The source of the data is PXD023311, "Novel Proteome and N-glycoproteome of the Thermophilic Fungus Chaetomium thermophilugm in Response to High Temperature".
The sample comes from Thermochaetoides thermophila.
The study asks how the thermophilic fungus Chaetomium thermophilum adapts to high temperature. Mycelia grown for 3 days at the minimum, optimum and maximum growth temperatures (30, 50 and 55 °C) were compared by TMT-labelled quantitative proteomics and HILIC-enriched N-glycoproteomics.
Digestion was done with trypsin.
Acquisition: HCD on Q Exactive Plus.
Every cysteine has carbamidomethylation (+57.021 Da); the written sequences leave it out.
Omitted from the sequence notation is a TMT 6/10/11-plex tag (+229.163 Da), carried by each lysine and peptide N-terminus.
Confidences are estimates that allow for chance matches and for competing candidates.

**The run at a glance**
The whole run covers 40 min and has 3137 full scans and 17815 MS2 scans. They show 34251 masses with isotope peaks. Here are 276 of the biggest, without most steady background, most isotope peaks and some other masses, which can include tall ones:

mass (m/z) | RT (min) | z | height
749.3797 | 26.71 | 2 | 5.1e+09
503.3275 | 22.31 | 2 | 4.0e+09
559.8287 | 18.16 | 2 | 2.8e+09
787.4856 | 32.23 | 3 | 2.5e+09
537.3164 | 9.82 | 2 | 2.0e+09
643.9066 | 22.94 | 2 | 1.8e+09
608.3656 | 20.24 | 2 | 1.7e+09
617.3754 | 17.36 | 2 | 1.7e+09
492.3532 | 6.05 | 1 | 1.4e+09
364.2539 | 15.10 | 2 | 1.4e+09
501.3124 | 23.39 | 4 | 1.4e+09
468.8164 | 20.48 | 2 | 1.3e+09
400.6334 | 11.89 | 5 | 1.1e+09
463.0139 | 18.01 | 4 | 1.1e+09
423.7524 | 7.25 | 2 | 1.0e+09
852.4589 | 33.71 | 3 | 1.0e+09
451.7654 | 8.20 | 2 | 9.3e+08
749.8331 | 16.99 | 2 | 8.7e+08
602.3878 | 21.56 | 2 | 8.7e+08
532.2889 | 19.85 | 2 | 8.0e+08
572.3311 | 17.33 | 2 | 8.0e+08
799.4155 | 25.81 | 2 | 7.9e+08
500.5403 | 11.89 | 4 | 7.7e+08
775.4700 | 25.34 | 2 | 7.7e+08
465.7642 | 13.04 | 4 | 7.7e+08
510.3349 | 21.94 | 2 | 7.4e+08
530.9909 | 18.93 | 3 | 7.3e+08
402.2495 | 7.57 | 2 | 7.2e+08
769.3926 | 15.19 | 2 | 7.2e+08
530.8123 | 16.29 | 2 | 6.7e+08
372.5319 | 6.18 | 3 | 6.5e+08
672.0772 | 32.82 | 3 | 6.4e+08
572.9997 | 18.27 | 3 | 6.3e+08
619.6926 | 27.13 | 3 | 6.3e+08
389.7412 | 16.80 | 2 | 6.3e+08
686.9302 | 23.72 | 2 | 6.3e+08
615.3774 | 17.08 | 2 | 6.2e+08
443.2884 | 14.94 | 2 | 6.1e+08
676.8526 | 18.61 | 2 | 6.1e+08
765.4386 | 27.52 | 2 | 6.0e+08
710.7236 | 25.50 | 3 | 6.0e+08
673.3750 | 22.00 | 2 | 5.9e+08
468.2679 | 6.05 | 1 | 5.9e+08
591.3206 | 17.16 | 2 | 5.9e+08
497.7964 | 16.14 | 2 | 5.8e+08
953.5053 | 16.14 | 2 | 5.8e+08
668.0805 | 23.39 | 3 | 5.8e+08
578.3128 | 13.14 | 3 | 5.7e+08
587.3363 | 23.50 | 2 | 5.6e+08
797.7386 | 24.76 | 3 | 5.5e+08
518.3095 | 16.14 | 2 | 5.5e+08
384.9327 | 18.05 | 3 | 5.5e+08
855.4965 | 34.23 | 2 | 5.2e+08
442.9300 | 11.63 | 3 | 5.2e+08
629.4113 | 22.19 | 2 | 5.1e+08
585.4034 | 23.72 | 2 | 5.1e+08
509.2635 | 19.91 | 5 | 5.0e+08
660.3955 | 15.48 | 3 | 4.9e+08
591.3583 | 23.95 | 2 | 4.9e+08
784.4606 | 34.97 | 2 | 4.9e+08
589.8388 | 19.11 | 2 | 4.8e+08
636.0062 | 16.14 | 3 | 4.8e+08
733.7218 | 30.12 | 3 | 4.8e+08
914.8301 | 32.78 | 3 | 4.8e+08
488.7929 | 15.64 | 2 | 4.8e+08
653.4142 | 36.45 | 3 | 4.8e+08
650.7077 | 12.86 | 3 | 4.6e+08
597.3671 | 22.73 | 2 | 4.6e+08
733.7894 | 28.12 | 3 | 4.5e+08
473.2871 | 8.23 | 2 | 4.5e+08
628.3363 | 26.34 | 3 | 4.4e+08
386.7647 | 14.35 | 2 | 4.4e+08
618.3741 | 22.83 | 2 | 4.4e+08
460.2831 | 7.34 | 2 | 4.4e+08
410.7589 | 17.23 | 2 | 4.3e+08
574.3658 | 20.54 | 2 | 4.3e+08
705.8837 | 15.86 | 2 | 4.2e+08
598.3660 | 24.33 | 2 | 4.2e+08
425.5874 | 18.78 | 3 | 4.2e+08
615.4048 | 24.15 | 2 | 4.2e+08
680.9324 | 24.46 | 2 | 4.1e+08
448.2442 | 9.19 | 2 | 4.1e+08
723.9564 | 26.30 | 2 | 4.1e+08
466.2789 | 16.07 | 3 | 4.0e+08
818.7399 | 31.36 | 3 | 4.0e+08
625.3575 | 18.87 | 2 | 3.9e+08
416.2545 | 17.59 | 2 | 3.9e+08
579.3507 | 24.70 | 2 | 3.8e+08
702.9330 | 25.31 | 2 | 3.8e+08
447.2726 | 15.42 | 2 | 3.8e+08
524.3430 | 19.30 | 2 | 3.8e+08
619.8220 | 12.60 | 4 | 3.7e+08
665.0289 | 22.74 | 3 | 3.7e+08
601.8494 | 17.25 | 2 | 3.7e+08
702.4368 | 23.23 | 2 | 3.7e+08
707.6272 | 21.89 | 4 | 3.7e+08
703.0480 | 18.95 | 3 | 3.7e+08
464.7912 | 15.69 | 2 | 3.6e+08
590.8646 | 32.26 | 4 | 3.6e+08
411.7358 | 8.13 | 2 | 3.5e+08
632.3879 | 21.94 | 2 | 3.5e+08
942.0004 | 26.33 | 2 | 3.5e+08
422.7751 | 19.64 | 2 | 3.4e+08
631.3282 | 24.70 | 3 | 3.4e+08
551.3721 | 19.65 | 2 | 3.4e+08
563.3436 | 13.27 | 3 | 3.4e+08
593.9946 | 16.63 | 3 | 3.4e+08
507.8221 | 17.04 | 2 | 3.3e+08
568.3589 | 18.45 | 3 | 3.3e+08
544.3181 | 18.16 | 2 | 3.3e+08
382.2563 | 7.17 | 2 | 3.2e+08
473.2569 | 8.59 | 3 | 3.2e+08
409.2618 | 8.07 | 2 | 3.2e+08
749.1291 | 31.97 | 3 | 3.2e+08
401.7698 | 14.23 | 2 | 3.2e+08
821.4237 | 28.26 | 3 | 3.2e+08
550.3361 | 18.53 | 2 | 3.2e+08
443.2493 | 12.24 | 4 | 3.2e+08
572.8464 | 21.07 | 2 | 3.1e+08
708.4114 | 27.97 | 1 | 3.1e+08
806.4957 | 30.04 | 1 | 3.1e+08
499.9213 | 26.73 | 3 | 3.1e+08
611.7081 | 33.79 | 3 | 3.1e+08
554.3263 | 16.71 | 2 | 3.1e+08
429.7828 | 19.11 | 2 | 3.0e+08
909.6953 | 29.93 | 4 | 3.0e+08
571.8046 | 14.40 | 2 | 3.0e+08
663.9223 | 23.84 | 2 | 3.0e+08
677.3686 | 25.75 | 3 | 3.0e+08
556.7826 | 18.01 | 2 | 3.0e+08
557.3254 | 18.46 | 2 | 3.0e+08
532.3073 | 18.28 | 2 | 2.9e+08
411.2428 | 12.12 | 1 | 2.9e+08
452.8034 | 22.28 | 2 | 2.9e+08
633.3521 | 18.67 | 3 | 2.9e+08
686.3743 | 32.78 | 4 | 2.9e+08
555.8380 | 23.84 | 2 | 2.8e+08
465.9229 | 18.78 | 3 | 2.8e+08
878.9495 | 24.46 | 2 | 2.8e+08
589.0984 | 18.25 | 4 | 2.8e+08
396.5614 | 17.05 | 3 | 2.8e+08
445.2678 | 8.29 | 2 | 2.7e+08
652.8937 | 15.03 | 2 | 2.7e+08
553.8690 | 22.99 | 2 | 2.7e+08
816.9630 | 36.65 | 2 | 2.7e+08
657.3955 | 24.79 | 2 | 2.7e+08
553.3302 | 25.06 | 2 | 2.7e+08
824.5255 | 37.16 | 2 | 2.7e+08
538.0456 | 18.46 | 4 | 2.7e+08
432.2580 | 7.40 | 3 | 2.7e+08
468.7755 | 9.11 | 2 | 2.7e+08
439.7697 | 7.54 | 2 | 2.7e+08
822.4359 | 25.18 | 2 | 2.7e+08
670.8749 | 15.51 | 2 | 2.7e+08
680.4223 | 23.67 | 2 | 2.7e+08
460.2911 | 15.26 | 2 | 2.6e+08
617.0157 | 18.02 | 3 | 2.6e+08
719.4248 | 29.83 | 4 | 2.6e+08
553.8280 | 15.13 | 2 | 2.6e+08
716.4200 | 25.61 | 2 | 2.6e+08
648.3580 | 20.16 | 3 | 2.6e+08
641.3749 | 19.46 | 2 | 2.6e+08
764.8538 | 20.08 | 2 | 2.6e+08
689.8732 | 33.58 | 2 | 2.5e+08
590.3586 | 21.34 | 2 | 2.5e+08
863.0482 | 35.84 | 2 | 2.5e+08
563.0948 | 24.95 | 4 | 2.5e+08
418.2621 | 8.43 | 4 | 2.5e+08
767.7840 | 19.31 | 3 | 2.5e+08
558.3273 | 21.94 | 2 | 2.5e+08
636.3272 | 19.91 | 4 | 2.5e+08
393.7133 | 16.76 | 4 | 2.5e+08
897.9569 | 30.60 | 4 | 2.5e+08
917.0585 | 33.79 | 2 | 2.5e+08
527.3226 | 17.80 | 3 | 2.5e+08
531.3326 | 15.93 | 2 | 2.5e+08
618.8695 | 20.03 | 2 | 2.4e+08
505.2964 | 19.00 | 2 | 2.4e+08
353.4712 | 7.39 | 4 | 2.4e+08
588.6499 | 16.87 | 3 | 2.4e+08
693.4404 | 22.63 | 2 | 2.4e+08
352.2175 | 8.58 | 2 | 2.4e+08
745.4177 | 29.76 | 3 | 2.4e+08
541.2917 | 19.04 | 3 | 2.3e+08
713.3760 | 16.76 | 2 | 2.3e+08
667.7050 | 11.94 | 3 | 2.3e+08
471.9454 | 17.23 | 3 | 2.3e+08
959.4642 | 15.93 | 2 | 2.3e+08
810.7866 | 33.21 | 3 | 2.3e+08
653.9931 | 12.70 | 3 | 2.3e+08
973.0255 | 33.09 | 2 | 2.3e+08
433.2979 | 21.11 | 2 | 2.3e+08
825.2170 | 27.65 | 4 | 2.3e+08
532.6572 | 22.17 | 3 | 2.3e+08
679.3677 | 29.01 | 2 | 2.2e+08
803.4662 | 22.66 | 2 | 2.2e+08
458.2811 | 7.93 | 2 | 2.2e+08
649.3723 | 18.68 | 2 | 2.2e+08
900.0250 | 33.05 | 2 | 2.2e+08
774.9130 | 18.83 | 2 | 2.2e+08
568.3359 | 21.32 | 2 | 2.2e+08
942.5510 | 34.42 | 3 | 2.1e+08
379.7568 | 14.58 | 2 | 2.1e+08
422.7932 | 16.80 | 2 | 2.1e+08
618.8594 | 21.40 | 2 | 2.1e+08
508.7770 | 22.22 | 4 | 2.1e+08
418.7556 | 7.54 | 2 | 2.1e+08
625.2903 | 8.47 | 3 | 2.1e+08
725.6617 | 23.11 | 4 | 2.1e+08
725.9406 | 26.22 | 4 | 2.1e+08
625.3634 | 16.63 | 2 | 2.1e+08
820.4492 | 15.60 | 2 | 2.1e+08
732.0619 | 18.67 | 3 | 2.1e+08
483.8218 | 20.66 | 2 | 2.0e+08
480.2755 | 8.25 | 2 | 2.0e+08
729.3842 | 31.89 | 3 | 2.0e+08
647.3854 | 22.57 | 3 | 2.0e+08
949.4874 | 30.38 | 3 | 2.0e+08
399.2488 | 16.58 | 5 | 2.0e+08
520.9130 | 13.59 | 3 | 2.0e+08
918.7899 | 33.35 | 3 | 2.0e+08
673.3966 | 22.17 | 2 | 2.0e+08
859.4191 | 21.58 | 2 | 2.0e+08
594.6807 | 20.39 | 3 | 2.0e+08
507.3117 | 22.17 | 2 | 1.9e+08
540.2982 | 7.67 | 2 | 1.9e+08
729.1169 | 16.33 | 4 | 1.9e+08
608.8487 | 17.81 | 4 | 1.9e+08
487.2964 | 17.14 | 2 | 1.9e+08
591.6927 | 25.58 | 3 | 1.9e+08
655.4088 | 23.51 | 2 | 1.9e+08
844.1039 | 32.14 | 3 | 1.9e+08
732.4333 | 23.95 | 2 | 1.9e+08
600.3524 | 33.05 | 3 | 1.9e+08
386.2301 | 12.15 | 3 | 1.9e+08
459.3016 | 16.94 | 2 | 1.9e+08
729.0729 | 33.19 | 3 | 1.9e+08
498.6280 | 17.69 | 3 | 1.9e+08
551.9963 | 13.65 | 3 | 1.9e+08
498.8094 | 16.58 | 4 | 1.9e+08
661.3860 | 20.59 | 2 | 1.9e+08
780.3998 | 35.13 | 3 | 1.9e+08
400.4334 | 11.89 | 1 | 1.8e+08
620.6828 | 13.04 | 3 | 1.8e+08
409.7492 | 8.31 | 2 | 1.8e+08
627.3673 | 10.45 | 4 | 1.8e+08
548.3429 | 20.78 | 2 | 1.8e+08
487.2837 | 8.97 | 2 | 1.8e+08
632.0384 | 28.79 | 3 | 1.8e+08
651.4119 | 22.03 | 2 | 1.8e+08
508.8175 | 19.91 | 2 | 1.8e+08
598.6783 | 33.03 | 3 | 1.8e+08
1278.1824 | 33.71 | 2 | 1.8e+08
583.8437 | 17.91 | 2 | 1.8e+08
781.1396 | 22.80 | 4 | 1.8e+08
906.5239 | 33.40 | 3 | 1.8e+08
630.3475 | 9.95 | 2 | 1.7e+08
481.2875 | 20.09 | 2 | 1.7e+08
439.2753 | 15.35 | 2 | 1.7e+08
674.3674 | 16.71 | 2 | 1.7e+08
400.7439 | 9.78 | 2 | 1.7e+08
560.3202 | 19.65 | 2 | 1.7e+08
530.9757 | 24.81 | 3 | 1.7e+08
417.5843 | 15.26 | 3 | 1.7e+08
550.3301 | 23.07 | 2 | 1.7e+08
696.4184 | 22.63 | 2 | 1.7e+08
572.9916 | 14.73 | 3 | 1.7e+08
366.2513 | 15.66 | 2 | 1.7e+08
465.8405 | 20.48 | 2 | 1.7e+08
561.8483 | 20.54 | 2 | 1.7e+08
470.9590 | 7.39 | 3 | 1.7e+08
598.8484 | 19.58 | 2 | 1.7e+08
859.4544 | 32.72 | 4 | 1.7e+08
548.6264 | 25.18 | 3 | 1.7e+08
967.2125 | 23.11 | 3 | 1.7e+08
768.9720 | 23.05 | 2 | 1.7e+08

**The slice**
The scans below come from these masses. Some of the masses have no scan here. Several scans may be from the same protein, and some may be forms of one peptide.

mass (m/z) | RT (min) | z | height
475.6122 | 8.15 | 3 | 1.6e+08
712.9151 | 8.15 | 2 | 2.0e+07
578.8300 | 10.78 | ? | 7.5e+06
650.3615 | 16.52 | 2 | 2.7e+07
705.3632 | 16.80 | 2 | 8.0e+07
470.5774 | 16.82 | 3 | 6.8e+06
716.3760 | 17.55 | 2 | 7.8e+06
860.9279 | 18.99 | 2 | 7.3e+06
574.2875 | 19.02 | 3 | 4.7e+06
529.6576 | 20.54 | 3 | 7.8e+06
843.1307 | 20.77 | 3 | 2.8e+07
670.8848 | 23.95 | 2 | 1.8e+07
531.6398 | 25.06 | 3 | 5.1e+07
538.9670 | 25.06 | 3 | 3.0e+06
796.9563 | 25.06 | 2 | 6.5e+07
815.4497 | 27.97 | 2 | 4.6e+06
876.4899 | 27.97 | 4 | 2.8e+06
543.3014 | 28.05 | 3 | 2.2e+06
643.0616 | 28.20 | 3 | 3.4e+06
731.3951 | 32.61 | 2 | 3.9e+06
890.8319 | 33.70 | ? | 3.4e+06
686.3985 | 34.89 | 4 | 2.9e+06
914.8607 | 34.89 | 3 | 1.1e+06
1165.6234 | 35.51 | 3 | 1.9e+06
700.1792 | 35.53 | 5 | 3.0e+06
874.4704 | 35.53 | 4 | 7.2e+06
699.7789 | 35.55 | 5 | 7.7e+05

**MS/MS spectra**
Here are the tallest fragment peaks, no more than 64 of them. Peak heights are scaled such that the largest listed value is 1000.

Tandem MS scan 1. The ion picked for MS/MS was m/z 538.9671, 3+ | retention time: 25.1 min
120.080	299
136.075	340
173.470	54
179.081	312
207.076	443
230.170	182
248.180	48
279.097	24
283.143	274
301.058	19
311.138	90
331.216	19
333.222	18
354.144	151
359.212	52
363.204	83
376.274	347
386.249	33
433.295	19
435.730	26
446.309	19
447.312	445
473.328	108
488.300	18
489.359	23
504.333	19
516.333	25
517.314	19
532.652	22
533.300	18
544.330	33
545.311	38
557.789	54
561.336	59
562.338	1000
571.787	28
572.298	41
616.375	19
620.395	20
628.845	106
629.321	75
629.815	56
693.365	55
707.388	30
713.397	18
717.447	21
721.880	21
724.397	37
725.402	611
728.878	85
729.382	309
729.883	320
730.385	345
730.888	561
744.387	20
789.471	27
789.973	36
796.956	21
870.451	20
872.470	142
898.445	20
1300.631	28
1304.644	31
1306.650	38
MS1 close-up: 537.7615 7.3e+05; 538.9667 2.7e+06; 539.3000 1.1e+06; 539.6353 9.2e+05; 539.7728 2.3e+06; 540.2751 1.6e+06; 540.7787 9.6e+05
Rank 1: none found

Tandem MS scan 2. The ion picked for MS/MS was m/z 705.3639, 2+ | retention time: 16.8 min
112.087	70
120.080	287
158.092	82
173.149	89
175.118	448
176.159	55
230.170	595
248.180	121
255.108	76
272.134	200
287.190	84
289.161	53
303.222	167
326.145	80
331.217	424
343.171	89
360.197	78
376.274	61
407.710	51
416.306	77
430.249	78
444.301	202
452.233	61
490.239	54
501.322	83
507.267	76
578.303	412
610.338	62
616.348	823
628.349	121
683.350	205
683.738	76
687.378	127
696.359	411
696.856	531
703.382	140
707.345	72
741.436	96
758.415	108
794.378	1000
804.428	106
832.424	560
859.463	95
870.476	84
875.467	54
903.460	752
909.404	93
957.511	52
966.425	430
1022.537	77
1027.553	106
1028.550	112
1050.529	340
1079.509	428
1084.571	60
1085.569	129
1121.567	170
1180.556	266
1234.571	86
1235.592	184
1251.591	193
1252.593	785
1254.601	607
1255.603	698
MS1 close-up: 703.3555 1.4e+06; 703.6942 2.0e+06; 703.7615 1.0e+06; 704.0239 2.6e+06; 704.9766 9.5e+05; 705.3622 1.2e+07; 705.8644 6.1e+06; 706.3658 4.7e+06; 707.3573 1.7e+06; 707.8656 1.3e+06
Rank 1: TLGDSEAFANR (99%)
From: Importin N-terminal domain-containing protein (CTHT_0061850, G0SFF4, Chaetomium thermophilum)
Fragment assignments:
ion	m/z
y1	175.12
y2	289.16
y3	360.20
y4	507.27
y5	578.30
y6	707.35
y7	794.38
y8	909.40
y9	966.43
y10	1079.51
b1	331.22
b2	444.30
b3	501.32
b4	616.35
b5	703.38
b6	832.42
b7	903.46
b8	1050.53
b9	1121.57
y1-NH3	158.09
y2-NH3	272.13
y3-NH3	343.17
y4-NH3	490.24
a1	303.22
a2	416.31
a6	804.43
a7	875.47
a8	1022.54
precursor-H2O^2	696.36
precursor-NH3^2	696.86
immonium R-NH3	112.09
immonium F	120.08
intact tag	230.17

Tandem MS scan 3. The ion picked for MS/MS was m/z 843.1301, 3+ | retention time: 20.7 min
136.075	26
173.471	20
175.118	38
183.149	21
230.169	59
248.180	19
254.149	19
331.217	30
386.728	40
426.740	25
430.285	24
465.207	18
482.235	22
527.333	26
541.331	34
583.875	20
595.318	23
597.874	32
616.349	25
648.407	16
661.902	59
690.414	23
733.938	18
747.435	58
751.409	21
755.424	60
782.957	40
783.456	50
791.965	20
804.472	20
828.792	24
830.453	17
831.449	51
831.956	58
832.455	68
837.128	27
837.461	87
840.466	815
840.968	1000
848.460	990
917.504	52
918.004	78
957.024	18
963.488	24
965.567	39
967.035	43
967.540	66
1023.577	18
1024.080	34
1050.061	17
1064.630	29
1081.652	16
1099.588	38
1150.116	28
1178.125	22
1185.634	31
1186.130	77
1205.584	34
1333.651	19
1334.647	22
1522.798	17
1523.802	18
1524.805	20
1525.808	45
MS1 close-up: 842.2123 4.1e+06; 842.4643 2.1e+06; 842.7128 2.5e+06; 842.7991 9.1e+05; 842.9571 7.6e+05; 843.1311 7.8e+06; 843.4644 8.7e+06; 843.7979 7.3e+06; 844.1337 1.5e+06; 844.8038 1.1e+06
Rank 1: TVGERPIVIQGNADPGVLYGSR (99%)
From: Uroporphyrinogen decarboxylase (CTHT_0053660, G0SBI1, Chaetomium thermophilum)
Fragment assignments:
ion	m/z
y1	175.12
y4	482.24
y5	595.32
y7	751.41
y8	848.46
y9	963.49
y12	1205.58
y13	1333.65
b1	331.22
b2	430.29
b4	616.35
b5^2	386.73
b8	1081.65
b8^2	541.33
b9^2	597.87
b10^2	661.90
b11^2	690.41
b12^2	747.44
b13^2	782.96
b14^2	840.47
b16^2	917.50
b17^2	967.04
b18^2	1023.58
y4-NH3	465.21
y8-H2O	830.45
b5-NH3	755.42
b6-NH3^2	426.74
b7-NH3	965.57
b8-NH3	1064.63
b14-NH3^2	831.96
precursor-H2O^3	837.13
precursor-NH3^3	837.46
int. PGV	254.15
immonium Y	136.08
intact tag	230.17
b13^2 isotope	783.46
b14-NH3^2 isotope	832.46
b14^2 isotope	840.97
b16^2 isotope	918.00
b17^2 isotope	967.54
b18^2 isotope	1024.08
y13 isotope	1334.65

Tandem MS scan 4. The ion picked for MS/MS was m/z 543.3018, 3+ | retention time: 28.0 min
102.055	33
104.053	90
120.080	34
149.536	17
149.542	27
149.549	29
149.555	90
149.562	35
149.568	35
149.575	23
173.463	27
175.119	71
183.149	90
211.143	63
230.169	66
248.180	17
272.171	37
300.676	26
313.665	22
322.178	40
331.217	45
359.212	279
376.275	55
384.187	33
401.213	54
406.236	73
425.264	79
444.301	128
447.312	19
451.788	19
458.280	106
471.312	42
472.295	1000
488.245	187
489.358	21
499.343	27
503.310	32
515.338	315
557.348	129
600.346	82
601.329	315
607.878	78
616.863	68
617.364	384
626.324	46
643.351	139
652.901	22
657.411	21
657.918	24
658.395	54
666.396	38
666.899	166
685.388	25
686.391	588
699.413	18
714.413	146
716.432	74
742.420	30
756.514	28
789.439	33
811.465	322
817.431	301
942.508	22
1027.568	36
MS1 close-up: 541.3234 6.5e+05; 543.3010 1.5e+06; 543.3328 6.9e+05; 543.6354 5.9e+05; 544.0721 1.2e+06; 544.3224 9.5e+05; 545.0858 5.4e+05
Rank 1: EVVEMPLLSPER (99%)
From: 26S proteasome regulatory subunit 7 homolog (CTHT_0054470, G0SBR1, Chaetomium thermophilum)
Fragment assignments:
ion	m/z
y1	175.12
y3	401.21
y4	488.25
y5	601.33
y6	714.41
y7	811.47
y7^2	406.24
y8	942.51
b1	359.21
b2	458.28
b3	557.35
b4	686.39
b5	817.43
b7	1027.57
y3-NH3	384.19
a1	331.22
a4	658.40
a5	789.44
int. PL-CO	183.15
int. PL	211.14
immonium E	102.06
immonium M	104.05
intact tag	230.17

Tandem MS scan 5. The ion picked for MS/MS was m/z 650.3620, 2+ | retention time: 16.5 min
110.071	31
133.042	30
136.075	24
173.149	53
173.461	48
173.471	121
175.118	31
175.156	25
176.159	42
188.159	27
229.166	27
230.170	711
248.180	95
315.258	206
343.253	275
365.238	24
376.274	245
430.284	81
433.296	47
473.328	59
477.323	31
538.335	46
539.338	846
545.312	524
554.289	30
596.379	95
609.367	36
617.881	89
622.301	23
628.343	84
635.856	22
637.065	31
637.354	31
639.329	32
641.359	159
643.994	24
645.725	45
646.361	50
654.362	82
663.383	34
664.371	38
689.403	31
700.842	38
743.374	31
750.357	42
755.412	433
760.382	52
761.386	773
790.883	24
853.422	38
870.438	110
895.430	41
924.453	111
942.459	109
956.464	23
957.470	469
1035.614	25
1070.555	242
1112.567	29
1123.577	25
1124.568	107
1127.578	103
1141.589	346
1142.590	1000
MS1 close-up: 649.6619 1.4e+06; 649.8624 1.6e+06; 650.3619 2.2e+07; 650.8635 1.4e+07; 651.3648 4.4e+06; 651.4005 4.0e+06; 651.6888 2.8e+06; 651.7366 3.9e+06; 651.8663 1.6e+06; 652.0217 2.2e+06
Rank 1: LSDTDYK (99%)
From: Importin N-terminal domain-containing protein (CTHT_0061850, G0SFF4, Chaetomium thermophilum)
Fragment assignments:
ion	m/z
y1	376.27
y2	539.34
y3	654.36
y4	755.41
y5	870.44
y6	957.47
b1	343.25
b2	430.28
b3	545.31
b4	646.36
b5	761.39
b6	924.45
b4-H2O	628.34
b5-H2O	743.37
a1	315.26
precursor-H2O^2	641.36
immonium Y	136.08
intact tag	230.17

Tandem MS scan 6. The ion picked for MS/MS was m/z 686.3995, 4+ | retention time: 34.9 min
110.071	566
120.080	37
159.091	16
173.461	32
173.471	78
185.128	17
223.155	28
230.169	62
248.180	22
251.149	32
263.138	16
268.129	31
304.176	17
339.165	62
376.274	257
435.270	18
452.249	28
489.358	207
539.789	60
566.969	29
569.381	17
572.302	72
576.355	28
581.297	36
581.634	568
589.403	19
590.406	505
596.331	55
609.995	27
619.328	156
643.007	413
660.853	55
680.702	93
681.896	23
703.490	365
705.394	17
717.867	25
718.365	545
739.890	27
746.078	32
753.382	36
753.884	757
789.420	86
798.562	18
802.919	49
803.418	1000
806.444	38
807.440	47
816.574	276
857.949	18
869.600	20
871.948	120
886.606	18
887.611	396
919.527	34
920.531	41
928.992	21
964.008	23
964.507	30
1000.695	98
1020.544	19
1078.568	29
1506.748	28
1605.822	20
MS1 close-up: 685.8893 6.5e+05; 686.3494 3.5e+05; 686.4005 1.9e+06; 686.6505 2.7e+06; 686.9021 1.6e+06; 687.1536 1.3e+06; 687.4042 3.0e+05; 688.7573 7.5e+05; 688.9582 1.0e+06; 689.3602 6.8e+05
Rank 1: RYTEGLELEDAVHIALLTLK (99%)
From: Proteasome subunit alpha type (CTHT_0013890, G0S1K1, Chaetomium thermophilum)
Fragment assignments:
ion	m/z
y1	376.27
y2	489.36
y3	590.41
y4	703.49
y5	816.57
y6	887.61
y7	1000.70
y8^2	569.38
b7	1078.57
b7^2	539.79
b8^2	596.33
b9^2	660.85
b10^2	718.37
b11	1506.75
b11^2	753.88
b12	1605.82
b12^2	803.42
b13^2	871.95
b13^3	581.63
b14^3	619.33
b15^2	964.01
b15^3	643.01
b16^2	1020.54
b16^3	680.70
y5-H2O	798.56
y6-H2O	869.60
precursor-H2O^4	681.90
int. IA	185.13
int. HI-CO	223.16
int. HI	251.15
int. HIAL	435.27
immonium H	110.07
intact tag	230.17
b15^2 isotope	964.51

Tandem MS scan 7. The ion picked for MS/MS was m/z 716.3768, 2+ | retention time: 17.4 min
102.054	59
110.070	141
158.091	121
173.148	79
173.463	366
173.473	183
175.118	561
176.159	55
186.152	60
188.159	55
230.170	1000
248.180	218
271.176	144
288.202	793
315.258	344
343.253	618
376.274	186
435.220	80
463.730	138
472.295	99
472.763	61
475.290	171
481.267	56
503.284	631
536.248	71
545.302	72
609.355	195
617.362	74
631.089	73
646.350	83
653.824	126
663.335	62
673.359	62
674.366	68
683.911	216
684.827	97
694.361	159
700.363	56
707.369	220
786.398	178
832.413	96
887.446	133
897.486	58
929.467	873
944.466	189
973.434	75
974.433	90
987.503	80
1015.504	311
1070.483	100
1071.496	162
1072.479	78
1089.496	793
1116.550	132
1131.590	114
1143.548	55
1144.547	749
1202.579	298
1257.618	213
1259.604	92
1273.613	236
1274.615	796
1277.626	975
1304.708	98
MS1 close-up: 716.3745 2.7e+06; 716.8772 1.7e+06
Rank 1: LCPN(+0.98)ATGAELR (90%)
From: 26S proteasome regulatory subunit 7 homolog (CTHT_0054470, G0SBR1, Chaetomium thermophilum)
Fragment assignments:
ion	m/z
y1	175.12
y2	288.20
y5	545.30
y6	646.35
y8	832.41
y9	929.47
y10	1089.50
b1	343.25
b2	503.28
b5	786.40
b6	887.45
b7	944.47
b8	1015.50
b9	1144.55
y1-NH3	158.09
y2-NH3	271.18
y7-NH3	700.36
y10-NH3	1072.48
y10-H2O^2	536.25
a1	315.26
a2	475.29
a8	987.50
a9	1116.55
precursor-H2O^2	707.37
immonium E	102.05
intact tag	230.17

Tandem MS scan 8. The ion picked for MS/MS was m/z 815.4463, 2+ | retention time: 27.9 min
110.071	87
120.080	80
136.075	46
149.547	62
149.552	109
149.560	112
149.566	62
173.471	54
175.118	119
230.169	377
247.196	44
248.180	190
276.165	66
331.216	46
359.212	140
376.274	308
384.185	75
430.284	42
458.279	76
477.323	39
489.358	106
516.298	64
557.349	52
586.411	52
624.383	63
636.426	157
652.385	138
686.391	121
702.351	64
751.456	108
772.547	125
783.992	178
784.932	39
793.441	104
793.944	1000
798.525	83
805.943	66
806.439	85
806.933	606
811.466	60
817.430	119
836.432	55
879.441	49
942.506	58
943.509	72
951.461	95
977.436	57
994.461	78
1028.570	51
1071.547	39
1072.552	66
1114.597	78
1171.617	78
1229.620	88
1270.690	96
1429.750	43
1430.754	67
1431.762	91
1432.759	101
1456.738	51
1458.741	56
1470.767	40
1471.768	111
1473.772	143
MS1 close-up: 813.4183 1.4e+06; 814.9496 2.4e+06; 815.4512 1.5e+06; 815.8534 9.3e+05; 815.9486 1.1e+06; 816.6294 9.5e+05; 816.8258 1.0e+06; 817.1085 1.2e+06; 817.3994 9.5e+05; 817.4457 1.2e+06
Rank 1: EVVEMPLLSPER as its M+2 isotope (70%)
From: 26S proteasome regulatory subunit 7 homolog (CTHT_0054470, G0SBR1, Chaetomium thermophilum), if the peptide is right
Fragment assignments:
ion	m/z
y1	175.12
y7	811.47
y8	942.51
y9	1071.55
b1	359.21
b2	458.28
b3	557.35
b4	686.39
b5	817.43
y3-NH3	384.19
a1	331.22
a2	430.28
intact tag	230.17
y8 isotope	943.51
y9 isotope	1072.55

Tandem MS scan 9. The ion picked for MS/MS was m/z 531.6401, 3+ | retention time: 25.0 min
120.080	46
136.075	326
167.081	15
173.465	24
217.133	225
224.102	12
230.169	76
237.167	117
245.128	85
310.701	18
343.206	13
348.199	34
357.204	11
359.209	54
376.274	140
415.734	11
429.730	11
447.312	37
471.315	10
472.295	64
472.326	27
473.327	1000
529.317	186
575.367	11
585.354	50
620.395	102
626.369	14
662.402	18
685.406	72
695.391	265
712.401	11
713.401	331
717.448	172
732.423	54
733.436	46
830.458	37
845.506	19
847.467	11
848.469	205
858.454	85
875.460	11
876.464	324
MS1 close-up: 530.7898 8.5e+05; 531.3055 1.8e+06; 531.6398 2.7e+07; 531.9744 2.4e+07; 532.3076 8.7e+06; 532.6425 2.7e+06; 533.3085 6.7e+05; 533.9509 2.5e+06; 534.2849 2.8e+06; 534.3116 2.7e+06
Rank 1: ELGPSYPFPK (99%)
From: Adenosine kinase (CTHT_0023100, G0S4P9, Chaetomium thermophilum)
Fragment assignments:
ion	m/z
y1	376.27
y2	473.33
y2^2	237.17
y3	620.40
y3^2	310.70
y4	717.45
b1	359.21
b2	472.30
b3	529.32
b4	626.37
b5	713.40
b6	876.46
b5-H2O	695.39
b6-H2O	858.45
a5	685.41
a6	848.47
int. PF-CO	217.13
int. PF	245.13
immonium F	120.08
immonium Y	136.08
intact tag	230.17

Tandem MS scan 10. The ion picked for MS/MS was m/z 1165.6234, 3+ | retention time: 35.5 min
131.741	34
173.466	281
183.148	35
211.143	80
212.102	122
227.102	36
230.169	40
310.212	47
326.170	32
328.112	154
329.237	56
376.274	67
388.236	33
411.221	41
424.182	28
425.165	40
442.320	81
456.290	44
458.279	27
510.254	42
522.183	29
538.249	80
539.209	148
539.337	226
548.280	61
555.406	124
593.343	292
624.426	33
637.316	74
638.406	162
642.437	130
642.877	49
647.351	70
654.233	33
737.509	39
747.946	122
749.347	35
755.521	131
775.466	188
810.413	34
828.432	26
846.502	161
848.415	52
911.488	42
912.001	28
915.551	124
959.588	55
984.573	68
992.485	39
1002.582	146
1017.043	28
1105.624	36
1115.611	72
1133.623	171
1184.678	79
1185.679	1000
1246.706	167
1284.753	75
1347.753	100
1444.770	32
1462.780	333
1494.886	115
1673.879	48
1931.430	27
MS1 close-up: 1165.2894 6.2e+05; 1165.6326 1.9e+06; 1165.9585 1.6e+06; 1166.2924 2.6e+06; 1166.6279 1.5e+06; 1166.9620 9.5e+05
Rank 1: VLLSICSMLTDPNPDDPLVPEIAHVYK (99%)
From: Ubiquitin-conjugating enzyme E2-16 kDa (CTHT_0016670, G0S2B7, Chaetomium thermophilum)
Fragment assignments:
ion	m/z
y1	376.27
y2	539.34
y3	638.41
y4	775.47
y4^2	388.24
y5	846.50
y6	959.59
y8	1185.68
y8^2	593.34
y9	1284.75
y9^2	642.88
y11	1494.89
y11^2	747.95
y16^2	1017.04
b1	329.24
b2	442.32
b3	555.41
b4	642.44
b5	755.52
b6	915.55
b7	1002.58
b8	1133.62
b9	1246.71
b10	1347.75
b11	1462.78
b13	1673.88
b4-H2O	624.43
b5-H2O	737.51
b7-H2O	984.57
b8-H2O	1115.61
b11-H2O	1444.77
a8	1105.62
int. PL-CO	183.15
int. PL	211.14
int. PN	212.10
int. PE	227.10
int. PLV	310.21
int. DPL	326.17
int. PDD	328.11
int. PEIA	411.22
int. DPNP	424.18
int. PDDP	425.17
int. PDDPL	538.25
int. PNPDD	539.21
int. PEIAH	548.28
int. PDDPLV	637.32
int. PEIAHV	647.35
intact tag	230.17

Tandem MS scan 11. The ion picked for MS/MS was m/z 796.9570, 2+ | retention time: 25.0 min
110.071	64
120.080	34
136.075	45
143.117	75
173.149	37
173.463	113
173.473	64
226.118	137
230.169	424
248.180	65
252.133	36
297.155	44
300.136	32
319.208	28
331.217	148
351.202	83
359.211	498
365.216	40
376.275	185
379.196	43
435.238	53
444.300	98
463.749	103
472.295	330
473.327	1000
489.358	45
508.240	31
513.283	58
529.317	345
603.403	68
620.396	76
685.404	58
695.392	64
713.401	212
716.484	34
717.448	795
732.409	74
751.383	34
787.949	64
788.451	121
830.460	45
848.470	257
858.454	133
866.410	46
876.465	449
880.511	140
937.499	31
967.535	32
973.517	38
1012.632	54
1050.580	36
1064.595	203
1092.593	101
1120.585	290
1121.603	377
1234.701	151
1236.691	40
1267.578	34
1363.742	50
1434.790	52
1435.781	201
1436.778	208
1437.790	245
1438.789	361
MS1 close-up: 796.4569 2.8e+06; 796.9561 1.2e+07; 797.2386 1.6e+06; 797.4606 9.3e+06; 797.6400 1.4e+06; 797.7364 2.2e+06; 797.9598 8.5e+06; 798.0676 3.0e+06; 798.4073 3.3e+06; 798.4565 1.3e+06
Same neutral mass as scan 9, in a different charge state and at about the same time. Recurring here: scan 9's b2, b3, b5, b6, y1, y2, y3 and y4.
Rank 1: ELGPSYPFPK (99%)
From: Adenosine kinase (CTHT_0023100, G0S4P9, Chaetomium thermophilum)
Fragment assignments:
ion	m/z
y1	376.28
y2	473.33
y3	620.40
y4	717.45
y5	880.51
y6	967.54
y7	1064.60
y9	1234.70
b1	359.21
b2	472.30
b3	529.32
b5	713.40
b6	876.47
b7	973.52
b8	1120.59
b5-H2O	695.39
b6-H2O	858.45
a1	331.22
a2	444.30
a5	685.40
a6	848.47
a8	1092.59
precursor-H2O^2	787.95
immonium F	120.08
immonium Y	136.08
intact tag	230.17
precursor-H2O^2 isotope	788.45
Likely interfering peptide: YPIEHGVVTNWDDMEK, 3+, precursor 797.74. Ions: b4 732.41, y4 751.38, y5 866.41, y8 1267.58

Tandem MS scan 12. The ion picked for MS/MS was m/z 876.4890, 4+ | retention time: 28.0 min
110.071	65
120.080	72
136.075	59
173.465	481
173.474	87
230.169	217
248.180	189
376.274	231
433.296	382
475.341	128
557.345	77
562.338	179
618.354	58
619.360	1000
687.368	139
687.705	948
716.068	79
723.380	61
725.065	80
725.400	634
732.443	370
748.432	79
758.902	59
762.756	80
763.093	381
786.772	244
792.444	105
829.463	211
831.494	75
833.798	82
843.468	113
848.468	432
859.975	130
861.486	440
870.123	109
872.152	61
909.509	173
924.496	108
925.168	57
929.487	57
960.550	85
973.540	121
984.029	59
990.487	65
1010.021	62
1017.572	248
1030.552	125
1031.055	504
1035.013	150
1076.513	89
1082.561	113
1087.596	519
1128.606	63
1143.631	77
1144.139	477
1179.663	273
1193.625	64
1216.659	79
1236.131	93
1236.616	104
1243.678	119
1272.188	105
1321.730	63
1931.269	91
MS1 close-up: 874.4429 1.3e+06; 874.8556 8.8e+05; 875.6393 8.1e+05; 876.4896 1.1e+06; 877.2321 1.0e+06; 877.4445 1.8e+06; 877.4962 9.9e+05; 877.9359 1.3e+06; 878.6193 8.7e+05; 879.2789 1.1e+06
Rank 1: EKDKEEGSQVQDLLAQGVEIGEGK (98%)
From: Uncharacterized protein (CTHT_0067230, G0SGQ9, Chaetomium thermophilum)
Fragment assignments:
ion	m/z
y1	376.27
y2	433.30
y3	562.34
y4	619.36
y5	732.44
y6	861.49
y7	960.55
y8	1017.57
y10	1216.66
y14^2	843.47
b3	831.49
b9^2	859.98
b10^2	909.51
b11^2	973.54
b12^2	1031.06
b12^3	687.71
b13^2	1087.60
b13^3	725.40
b14^2	1144.14
b14^3	763.09
b15^2	1179.66
b15^3	786.77
b16^2	1243.68
b16^3	829.46
b17^2	1272.19
b17^3	848.47
b18^2	1321.73
b19^3	924.50
y9-NH3	1128.61
intact tag	230.17

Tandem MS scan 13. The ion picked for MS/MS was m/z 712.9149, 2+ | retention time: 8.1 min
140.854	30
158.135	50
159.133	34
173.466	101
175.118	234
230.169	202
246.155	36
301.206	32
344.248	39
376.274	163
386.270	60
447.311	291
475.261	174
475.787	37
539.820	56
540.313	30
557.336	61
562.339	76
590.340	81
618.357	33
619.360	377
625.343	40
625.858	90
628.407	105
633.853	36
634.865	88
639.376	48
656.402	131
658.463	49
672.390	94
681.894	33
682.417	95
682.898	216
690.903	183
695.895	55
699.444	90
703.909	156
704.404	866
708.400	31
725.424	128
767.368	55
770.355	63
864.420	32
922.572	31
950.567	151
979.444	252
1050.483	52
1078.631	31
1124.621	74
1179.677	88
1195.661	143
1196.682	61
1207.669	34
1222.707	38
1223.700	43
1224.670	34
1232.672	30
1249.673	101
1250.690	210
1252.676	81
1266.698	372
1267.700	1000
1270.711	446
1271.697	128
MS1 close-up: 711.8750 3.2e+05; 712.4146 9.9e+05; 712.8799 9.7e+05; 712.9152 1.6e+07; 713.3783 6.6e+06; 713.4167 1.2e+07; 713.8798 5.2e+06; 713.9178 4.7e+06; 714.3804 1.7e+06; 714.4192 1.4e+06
Rank 1: AKYEQTAR (99%)
From: Ubiquitin-conjugating enzyme E2-16 kDa (CTHT_0016670, G0S2B7, Chaetomium thermophilum)
Fragment assignments:
ion	m/z
y1	175.12
y2	246.16
y4	475.26
y6	767.37
y7	1124.62
b1	301.21
b2	658.46
b4	950.57
b4^2	475.79
b5	1078.63
b5^2	539.82
b6	1179.68
b6^2	590.34
b7^2	625.86
a4	922.57
precursor-H2O^2	703.91
precursor-NH3^2	704.40
intact tag	230.17

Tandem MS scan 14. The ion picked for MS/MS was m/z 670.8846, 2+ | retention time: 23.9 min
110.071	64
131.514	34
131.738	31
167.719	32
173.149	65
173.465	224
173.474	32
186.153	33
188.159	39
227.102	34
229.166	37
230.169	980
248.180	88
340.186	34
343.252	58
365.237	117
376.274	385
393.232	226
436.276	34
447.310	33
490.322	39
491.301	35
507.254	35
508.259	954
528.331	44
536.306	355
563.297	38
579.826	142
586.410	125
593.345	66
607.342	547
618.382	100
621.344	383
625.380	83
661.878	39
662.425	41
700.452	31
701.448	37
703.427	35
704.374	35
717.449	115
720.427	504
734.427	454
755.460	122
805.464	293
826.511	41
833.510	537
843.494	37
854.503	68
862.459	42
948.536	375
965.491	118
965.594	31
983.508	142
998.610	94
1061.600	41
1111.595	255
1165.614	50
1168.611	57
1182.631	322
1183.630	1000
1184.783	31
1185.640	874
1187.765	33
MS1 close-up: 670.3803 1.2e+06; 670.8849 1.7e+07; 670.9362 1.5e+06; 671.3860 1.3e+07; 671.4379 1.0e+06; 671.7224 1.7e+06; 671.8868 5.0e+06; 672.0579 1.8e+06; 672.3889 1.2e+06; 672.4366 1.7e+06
Rank 1: YDILACK (99%)
From: Importin N-terminal domain-containing protein (CTHT_0061850, G0SFF4, Chaetomium thermophilum)
Fragment assignments:
ion	m/z
y1	376.27
y2	536.31
y3	607.34
y4	720.43
y5	833.51
y6	948.54
b1	393.23
b2	508.26
b3	621.34
b4	734.43
b5	805.46
b6	965.49
a1	365.24
a3	593.35
precursor-H2O^2	661.88
intact tag	230.17

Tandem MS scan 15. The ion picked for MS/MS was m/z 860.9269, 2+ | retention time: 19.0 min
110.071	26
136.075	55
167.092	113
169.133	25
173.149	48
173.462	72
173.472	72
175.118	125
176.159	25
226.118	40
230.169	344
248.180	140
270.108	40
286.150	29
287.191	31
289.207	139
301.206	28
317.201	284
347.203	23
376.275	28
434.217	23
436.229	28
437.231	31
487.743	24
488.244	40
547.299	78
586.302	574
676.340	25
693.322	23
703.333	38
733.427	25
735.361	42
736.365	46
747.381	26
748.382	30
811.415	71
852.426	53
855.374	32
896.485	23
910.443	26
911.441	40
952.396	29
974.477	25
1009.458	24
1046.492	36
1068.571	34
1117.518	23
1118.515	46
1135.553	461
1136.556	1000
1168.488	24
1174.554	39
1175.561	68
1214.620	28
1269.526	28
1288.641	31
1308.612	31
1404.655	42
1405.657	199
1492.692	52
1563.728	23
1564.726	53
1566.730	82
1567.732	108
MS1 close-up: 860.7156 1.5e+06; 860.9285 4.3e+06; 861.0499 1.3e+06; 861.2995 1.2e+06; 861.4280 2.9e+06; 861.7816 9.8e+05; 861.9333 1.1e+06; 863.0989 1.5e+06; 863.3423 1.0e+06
Rank 1: SPGDPQYAEIMQR (99%)
From: Uroporphyrinogen decarboxylase (CTHT_0053660, G0SBI1, Chaetomium thermophilum)
Fragment assignments:
ion	m/z
y1	175.12
y3	434.22
y4	547.30
y5	676.34
y6	747.38
y7	910.44
y9	1135.55
y12	1404.66
b1	317.20
b4	586.30
b6	811.42
b7	974.48
b9	1174.55
y2-NH3	286.15
a1	289.21
int. PGD	270.11
immonium Y	136.08
intact tag	230.17

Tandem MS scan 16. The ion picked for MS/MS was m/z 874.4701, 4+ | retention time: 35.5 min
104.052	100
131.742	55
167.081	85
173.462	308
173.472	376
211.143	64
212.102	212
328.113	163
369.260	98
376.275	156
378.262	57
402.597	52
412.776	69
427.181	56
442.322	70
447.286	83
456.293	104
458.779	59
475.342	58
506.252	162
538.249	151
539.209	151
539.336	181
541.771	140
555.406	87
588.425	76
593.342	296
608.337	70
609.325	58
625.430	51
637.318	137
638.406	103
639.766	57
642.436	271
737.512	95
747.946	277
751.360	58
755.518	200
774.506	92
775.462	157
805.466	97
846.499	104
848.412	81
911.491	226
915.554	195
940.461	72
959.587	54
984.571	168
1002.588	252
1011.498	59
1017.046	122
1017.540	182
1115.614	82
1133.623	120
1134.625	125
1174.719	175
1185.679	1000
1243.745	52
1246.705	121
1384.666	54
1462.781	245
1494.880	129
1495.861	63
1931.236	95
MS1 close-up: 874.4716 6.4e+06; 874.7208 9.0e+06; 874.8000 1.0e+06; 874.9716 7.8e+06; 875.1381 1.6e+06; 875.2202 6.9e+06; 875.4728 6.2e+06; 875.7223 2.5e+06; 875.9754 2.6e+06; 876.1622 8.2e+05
Same neutral mass as scan 10, in a different charge state and at about the same time. Recurring here: that scan's y4, y5, y6, y8, y8^2, y11, y11^2 and y16^2.
Rank 1: VLLSICSMLTDPNPDDPLVPEIAHVYK (99%)
From: Ubiquitin-conjugating enzyme E2-16 kDa (CTHT_0016670, G0S2B7, Chaetomium thermophilum)
Fragment assignments:
ion	m/z
y1	376.28
y2	539.34
y3	638.41
y4	775.46
y5	846.50
y6	959.59
y8	1185.68
y8^2	593.34
y11	1494.88
y11^2	747.95
y12^2	805.47
y14^2	911.49
y16^2	1017.05
b2	442.32
b3	555.41
b4	642.44
b5	755.52
b6	915.55
b7	1002.59
b8	1133.62
b9	1246.71
b11	1462.78
b5-H2O	737.51
b7-H2O	984.57
b8-H2O	1115.61
int. PL	211.14
int. PN	212.10
int. PDD	328.11
int. PDDPL	538.25
int. PNPDD	539.21
int. PDDPLV	637.32
immonium M	104.05
y16^2 isotope	1017.54
b8 isotope	1134.63

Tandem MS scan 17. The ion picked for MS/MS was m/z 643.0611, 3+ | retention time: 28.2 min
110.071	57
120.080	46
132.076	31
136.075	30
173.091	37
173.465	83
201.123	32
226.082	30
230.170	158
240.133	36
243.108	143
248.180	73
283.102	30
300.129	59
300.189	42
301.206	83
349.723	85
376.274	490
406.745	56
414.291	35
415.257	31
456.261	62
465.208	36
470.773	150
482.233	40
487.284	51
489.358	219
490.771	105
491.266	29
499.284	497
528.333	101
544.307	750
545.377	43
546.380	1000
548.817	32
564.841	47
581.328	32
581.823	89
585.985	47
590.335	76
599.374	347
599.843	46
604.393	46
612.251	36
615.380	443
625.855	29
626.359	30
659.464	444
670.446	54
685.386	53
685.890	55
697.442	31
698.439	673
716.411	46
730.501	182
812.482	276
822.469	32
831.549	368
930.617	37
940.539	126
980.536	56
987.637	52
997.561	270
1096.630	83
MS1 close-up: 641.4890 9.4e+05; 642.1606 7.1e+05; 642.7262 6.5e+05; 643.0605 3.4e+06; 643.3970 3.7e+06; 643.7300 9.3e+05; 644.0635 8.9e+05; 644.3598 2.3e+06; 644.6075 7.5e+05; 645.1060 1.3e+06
Rank 1: ALNAVNQGVTALGIK (99%)
From: Proteasome subunit alpha type (CTHT_0013890, G0S1K1, Chaetomium thermophilum)
Fragment assignments:
ion	m/z
y1	376.27
y2	489.36
y3	546.38
y4	659.46
y5	730.50
y6	831.55
y7	930.62
y8	987.64
b1	301.21
b2	414.29
b3	528.33
b4	599.37
b5	698.44
b6	812.48
b7	940.54
b8	997.56
b9	1096.63
b8-NH3	980.54
a5	670.45
int. TA	173.09
int. VT	201.12
int. NQ	243.11
int. NQG	300.13
intact tag	230.17

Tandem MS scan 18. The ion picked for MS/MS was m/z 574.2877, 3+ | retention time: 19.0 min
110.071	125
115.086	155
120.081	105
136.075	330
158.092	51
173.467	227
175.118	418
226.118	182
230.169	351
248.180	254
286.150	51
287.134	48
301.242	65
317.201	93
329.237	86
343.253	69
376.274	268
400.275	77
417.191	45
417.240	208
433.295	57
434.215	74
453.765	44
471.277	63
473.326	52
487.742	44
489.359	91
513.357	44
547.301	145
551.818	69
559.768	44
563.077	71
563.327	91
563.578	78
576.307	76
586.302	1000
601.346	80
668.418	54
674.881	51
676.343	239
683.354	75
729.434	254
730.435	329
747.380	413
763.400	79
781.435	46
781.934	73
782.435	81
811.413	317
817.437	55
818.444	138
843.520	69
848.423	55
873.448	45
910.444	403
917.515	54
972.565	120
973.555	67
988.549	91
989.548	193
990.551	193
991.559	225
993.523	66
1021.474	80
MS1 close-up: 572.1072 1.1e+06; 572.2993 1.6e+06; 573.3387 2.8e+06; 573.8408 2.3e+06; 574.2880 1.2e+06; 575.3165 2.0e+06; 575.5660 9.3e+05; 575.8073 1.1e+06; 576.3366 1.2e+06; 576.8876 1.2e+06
The same neutral mass as scan 15, in a different charge state and at about the same time. The peaks in common include scan 15's b4, b6, y1, y3, y4, y5, y6 and y7.
Rank 1: SPGDPQYAEIMQR (99%)
From: Uroporphyrinogen decarboxylase (CTHT_0053660, G0SBI1, Chaetomium thermophilum)
Fragment assignments:
ion	m/z
y1	175.12
y3	434.22
y4	547.30
y5	676.34
y6	747.38
y7	910.44
b1	317.20
b3	471.28
b4	586.30
b5	683.35
b6	811.41
y1-NH3	158.09
y2-NH3	286.15
y3-NH3	417.19
y8-NH3	1021.47
y9-NH3^2	559.77
int. PQ	226.12
immonium Y	136.08
intact tag	230.17

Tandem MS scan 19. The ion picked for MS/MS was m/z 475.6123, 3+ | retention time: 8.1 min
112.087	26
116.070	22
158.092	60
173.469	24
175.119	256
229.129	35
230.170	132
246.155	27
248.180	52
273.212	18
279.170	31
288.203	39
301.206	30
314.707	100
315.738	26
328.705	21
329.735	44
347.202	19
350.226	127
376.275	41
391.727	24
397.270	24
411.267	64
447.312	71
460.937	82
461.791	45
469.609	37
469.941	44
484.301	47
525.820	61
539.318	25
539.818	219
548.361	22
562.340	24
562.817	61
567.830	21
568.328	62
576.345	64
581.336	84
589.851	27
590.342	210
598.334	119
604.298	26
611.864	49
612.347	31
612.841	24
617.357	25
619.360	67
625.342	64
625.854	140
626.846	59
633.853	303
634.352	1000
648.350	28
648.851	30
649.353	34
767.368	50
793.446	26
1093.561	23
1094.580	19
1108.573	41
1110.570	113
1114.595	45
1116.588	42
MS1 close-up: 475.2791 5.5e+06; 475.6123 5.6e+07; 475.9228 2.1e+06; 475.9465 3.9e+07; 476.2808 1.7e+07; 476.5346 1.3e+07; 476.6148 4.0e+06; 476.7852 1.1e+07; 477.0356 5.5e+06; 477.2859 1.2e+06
The same neutral mass as scan 13, in a different charge state and at about the same time. The peaks in common include that scan's b1, b5^2, b6^2, b7^2, y1, y2 and y6.
Rank 1: AKYEQTAR (99%)
From: Ubiquitin-conjugating enzyme E2-16 kDa (CTHT_0016670, G0S2B7, Chaetomium thermophilum)
Fragment assignments:
ion	m/z
y1	175.12
y2	246.16
y3	347.20
y5	604.30
y6	767.37
y7^2	562.82
b1	301.21
b2^2	329.74
b3^2	411.27
b5^2	539.82
b6^2	590.34
b7^2	625.85
y1-NH3	158.09
y2-NH3	229.13
b6-H2O^2	581.34
a1	273.21
precursor-H2O^3	469.61
precursor-NH3^3	469.94
immonium R-NH3	112.09
intact tag	230.17

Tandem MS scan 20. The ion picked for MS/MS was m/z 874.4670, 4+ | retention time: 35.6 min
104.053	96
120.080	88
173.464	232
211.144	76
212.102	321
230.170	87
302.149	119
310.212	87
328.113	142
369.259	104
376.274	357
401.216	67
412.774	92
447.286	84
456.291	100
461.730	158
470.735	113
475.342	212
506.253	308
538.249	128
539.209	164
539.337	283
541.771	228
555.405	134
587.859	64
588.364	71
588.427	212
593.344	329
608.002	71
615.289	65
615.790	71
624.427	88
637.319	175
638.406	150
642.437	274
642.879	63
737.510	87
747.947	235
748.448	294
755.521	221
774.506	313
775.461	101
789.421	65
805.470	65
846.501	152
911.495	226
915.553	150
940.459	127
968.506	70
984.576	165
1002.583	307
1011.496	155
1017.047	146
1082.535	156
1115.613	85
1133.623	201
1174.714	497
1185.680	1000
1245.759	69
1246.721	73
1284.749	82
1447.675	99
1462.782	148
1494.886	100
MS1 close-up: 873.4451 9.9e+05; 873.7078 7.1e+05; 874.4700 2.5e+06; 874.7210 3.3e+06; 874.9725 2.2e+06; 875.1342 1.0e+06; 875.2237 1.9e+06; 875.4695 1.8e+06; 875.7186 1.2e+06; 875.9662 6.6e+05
Same neutral mass as scan 10, at another charge and at about the same time. Recurring here: that scan's y5, y8, y8^2, y9, y9^2, y11, y11^2 and y16^2.
Rank 1: VLLSICSMLTDPNPDDPLVPEIAHVYK (99%)
From: Ubiquitin-conjugating enzyme E2-16 kDa (CTHT_0016670, G0S2B7, Chaetomium thermophilum)
Fragment assignments:
ion	m/z
y1	376.27
y2	539.34
y3	638.41
y4	775.46
y5	846.50
y8	1185.68
y8^2	593.34
y9	1284.75
y9^2	642.88
y11	1494.89
y11^2	747.95
y14^2	911.50
y14^3	608.00
y16^2	1017.05
b3	555.41
b4	642.44
b5	755.52
b6	915.55
b7	1002.58
b8	1133.62
b11	1462.78
b4-H2O	624.43
b5-H2O	737.51
b7-H2O	984.58
b8-H2O	1115.61
int. PL	211.14
int. PN	212.10
int. PLV	310.21
int. PDD	328.11
int. PDDPL	538.25
int. PNPDD	539.21
int. PDDPLV	637.32
immonium M	104.05
intact tag	230.17
y11^2 isotope	748.45

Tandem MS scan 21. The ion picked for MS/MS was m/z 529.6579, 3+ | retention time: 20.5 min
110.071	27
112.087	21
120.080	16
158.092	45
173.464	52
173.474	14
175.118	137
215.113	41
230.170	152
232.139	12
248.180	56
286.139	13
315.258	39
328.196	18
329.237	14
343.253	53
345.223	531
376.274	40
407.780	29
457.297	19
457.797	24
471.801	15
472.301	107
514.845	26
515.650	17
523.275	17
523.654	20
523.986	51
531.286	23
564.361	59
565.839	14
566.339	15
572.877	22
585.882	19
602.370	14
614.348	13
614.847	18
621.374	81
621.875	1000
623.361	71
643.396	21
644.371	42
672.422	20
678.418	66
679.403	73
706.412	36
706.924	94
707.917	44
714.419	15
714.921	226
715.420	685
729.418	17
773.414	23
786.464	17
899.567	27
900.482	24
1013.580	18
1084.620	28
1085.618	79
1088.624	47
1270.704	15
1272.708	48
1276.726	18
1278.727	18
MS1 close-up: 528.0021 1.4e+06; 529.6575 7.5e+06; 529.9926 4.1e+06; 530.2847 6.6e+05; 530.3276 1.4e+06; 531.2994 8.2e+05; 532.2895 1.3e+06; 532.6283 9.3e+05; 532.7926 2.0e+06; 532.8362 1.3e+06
Rank 1: INKELADLGR (99%)
From: Ubiquitin-conjugating enzyme E2-16 kDa (CTHT_0016670, G0S2B7, Chaetomium thermophilum)
Fragment assignments:
ion	m/z
y1	175.12
y2	232.14
y3	345.22
y5	531.29
y6	644.37
y7	773.41
y8^2	565.84
b1	343.25
b2	457.30
b3^2	407.78
b4^2	472.30
b6^2	564.36
b7^2	621.88
b8^2	678.42
b9^2	706.92
y1-NH3	158.09
y2-NH3	215.11
y3-NH3	328.20
y9-NH3^2	614.35
a1	315.26
precursor-H2O^3	523.65
precursor-NH3^3	523.99
int. DLG	286.14
immonium R-NH3	112.09
intact tag	230.17
y8^2 isotope	566.34
y9-NH3^2 isotope	614.85

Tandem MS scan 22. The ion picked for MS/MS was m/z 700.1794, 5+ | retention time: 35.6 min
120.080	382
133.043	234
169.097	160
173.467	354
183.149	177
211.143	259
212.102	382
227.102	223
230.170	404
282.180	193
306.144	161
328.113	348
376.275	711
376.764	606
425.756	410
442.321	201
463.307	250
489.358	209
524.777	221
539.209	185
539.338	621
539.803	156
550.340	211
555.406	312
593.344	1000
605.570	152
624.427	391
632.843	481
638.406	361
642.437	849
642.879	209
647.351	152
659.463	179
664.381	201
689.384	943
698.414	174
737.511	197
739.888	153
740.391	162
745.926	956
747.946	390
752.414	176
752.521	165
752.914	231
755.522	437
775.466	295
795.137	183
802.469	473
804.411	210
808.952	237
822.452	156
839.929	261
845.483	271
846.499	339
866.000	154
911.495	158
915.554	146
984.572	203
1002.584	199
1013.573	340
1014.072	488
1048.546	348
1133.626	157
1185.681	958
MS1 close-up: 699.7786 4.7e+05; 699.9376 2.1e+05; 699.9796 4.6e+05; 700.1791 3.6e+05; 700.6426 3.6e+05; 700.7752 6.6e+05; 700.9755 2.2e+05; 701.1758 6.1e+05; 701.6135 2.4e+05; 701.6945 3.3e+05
Rank 1: VLLSICSMLTDPNPDDPLVPEIAHVYK as its M+2 isotope (98%)
From: Ubiquitin-conjugating enzyme E2-16 kDa (CTHT_0016670, G0S2B7, Chaetomium thermophilum)
Fragment assignments:
ion	m/z
y1	376.28
y2	539.34
y3	638.41
y4	775.47
y5	846.50
y8	1185.68
y8^2	593.34
y9^2	642.88
y11^2	747.95
y14^2	911.50
b2	442.32
b3	555.41
b4	642.44
b5	755.52
b6	915.55
b7	1002.58
b8	1133.63
b4-H2O	624.43
b5-H2O	737.51
b7-H2O	984.57
int. PDD	328.11
int. PNPDD	539.21
int. PEIAHV	647.35
immonium C(cam)	133.04
intact tag	230.17

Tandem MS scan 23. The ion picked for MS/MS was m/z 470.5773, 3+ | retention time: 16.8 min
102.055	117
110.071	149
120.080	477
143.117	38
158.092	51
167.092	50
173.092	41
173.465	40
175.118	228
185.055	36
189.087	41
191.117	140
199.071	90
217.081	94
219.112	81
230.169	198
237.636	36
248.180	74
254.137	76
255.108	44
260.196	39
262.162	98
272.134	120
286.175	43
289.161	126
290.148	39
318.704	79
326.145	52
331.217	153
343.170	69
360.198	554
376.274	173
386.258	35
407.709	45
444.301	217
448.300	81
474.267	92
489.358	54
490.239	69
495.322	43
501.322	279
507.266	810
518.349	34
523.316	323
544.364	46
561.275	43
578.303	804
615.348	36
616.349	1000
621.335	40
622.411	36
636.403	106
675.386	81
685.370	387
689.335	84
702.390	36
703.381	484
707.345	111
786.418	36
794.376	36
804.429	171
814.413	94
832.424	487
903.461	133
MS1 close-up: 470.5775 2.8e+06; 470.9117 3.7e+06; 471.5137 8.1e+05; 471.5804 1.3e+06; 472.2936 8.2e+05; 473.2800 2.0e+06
Same neutral mass as scan 2, at another charge and at about the same time. The peaks in common include scan 2's b7, y1, y2, y3, y4, y5, y6 and y7.
Rank 1: TLGDSEAFANR (99%)
From: Importin N-terminal domain-containing protein (CTHT_0061850, G0SFF4, Chaetomium thermophilum)
Fragment assignments:
ion	m/z
y1	175.12
y2	289.16
y3	360.20
y4	507.27
y4^2	254.14
y5	578.30
y6	707.35
y7	794.38
b1	331.22
b2	444.30
b3	501.32
b4	616.35
b5	703.38
b6	832.42
b7	903.46
y1-NH3	158.09
y2-NH3	272.13
y3-NH3	343.17
y4-NH3	490.24
y5-NH3	561.28
y6-H2O	689.34
b5-H2O	685.37
b6-H2O	814.41
a5	675.39
a6	804.43
int. SE-CO	189.09
int. AF-CO	191.12
int. SE-H2O	199.07
int. SE	217.08
int. AF	219.11
int. AFA	290.15
immonium E	102.06
immonium F	120.08
intact tag	230.17

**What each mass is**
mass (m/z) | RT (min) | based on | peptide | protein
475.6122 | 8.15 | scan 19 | AKYEQTAR | Ubiquitin-conjugating enzyme E2-16 kDa (G0S2B7)
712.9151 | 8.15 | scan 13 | AKYEQTAR | Ubiquitin-conjugating enzyme E2-16 kDa (G0S2B7)
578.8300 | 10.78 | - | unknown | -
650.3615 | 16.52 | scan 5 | LSDTDYK | Importin N-terminal domain-containing protein (G0SFF4)
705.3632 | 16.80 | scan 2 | TLGDSEAFANR | Importin N-terminal domain-containing protein (G0SFF4)
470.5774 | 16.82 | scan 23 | TLGDSEAFANR | Importin N-terminal domain-containing protein (G0SFF4)
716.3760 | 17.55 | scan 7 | LCPN(+0.98)ATGAELR | 26S proteasome regulatory subunit 7 homolog (G0SBR1)
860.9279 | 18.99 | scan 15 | SPGDPQYAEIMQR | Uroporphyrinogen decarboxylase (G0SBI1)
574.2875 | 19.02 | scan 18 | SPGDPQYAEIMQR | Uroporphyrinogen decarboxylase (G0SBI1)
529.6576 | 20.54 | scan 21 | INKELADLGR | Ubiquitin-conjugating enzyme E2-16 kDa (G0S2B7)
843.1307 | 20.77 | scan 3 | TVGERPIVIQGNADPGVLYGSR | Uroporphyrinogen decarboxylase (G0SBI1)
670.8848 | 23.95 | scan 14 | YDILACK | Importin N-terminal domain-containing protein (G0SFF4)
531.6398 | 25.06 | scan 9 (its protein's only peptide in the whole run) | ELGPSYPFPK | Adenosine kinase (G0S4P9) (rests on one peptide)
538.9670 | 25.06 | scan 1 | unknown | -
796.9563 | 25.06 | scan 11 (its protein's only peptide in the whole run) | ELGPSYPFPK | Adenosine kinase (G0S4P9) (rests on one peptide)
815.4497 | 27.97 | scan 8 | EVVEMPLLSPER as its M+2 isotope (uncertain) | 26S proteasome regulatory subunit 7 homolog (G0SBR1), if the peptide is right
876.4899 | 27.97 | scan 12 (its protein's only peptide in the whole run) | EKDKEEGSQVQDLLAQGVEIGEGK | Uncharacterized protein (G0SGQ9) (rests on one peptide)
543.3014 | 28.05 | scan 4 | EVVEMPLLSPER | 26S proteasome regulatory subunit 7 homolog (G0SBR1)
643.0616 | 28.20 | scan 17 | ALNAVNQGVTALGIK | Proteasome subunit alpha type (G0S1K1)
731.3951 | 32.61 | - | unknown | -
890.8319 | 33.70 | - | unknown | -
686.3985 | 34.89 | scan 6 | RYTEGLELEDAVHIALLTLK | Proteasome subunit alpha type (G0S1K1)
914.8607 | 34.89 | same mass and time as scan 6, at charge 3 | RYTEGLELEDAVHIALLTLK | Proteasome subunit alpha type (G0S1K1)
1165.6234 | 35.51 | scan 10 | VLLSICSMLTDPNPDDPLVPEIAHVYK | Ubiquitin-conjugating enzyme E2-16 kDa (G0S2B7)
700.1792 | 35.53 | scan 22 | VLLSICSMLTDPNPDDPLVPEIAHVYK as its M+2 isotope | Ubiquitin-conjugating enzyme E2-16 kDa (G0S2B7)
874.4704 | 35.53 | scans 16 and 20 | VLLSICSMLTDPNPDDPLVPEIAHVYK | Ubiquitin-conjugating enzyme E2-16 kDa (G0S2B7)
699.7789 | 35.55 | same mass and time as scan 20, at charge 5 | VLLSICSMLTDPNPDDPLVPEIAHVYK | Ubiquitin-conjugating enzyme E2-16 kDa (G0S2B7)

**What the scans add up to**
- Scans 2, 5, 14 and 23: 3 peptides of Importin N-terminal domain-containing protein (CTHT_0061850, G0SFF4, Chaetomium thermophilum). These scans cover residues 133-139, 306-312 and 843-853 of its 958 residues.
- Scans 3, 15 and 18: 2 peptides of Uroporphyrinogen decarboxylase (CTHT_0053660, G0SBI1, Chaetomium thermophilum). These scans cover residues 111-123 and 294-315 of its 372 residues.
- Scans 4 and 7: 2 peptides of 26S proteasome regulatory subunit 7 homolog (CTHT_0054470, G0SBR1, Chaetomium thermophilum). These scans cover residues 191-202 and 378-388 of its 435 residues. Scan 8 may belong here too.
- Scans 6 and 17: 2 peptides of Proteasome subunit alpha type (CTHT_0013890, G0S1K1, Chaetomium thermophilum). These scans cover residues 24-38 and 211-230 of its 283 residues.
- Scans 10, 13, 16, 19, 20, 21 and 22: 3 peptides of Ubiquitin-conjugating enzyme E2-16 kDa (CTHT_0016670, G0S2B7, Chaetomium thermophilum). These scans cover residues 6-15, 102-128 and 132-139 of its 147 residues.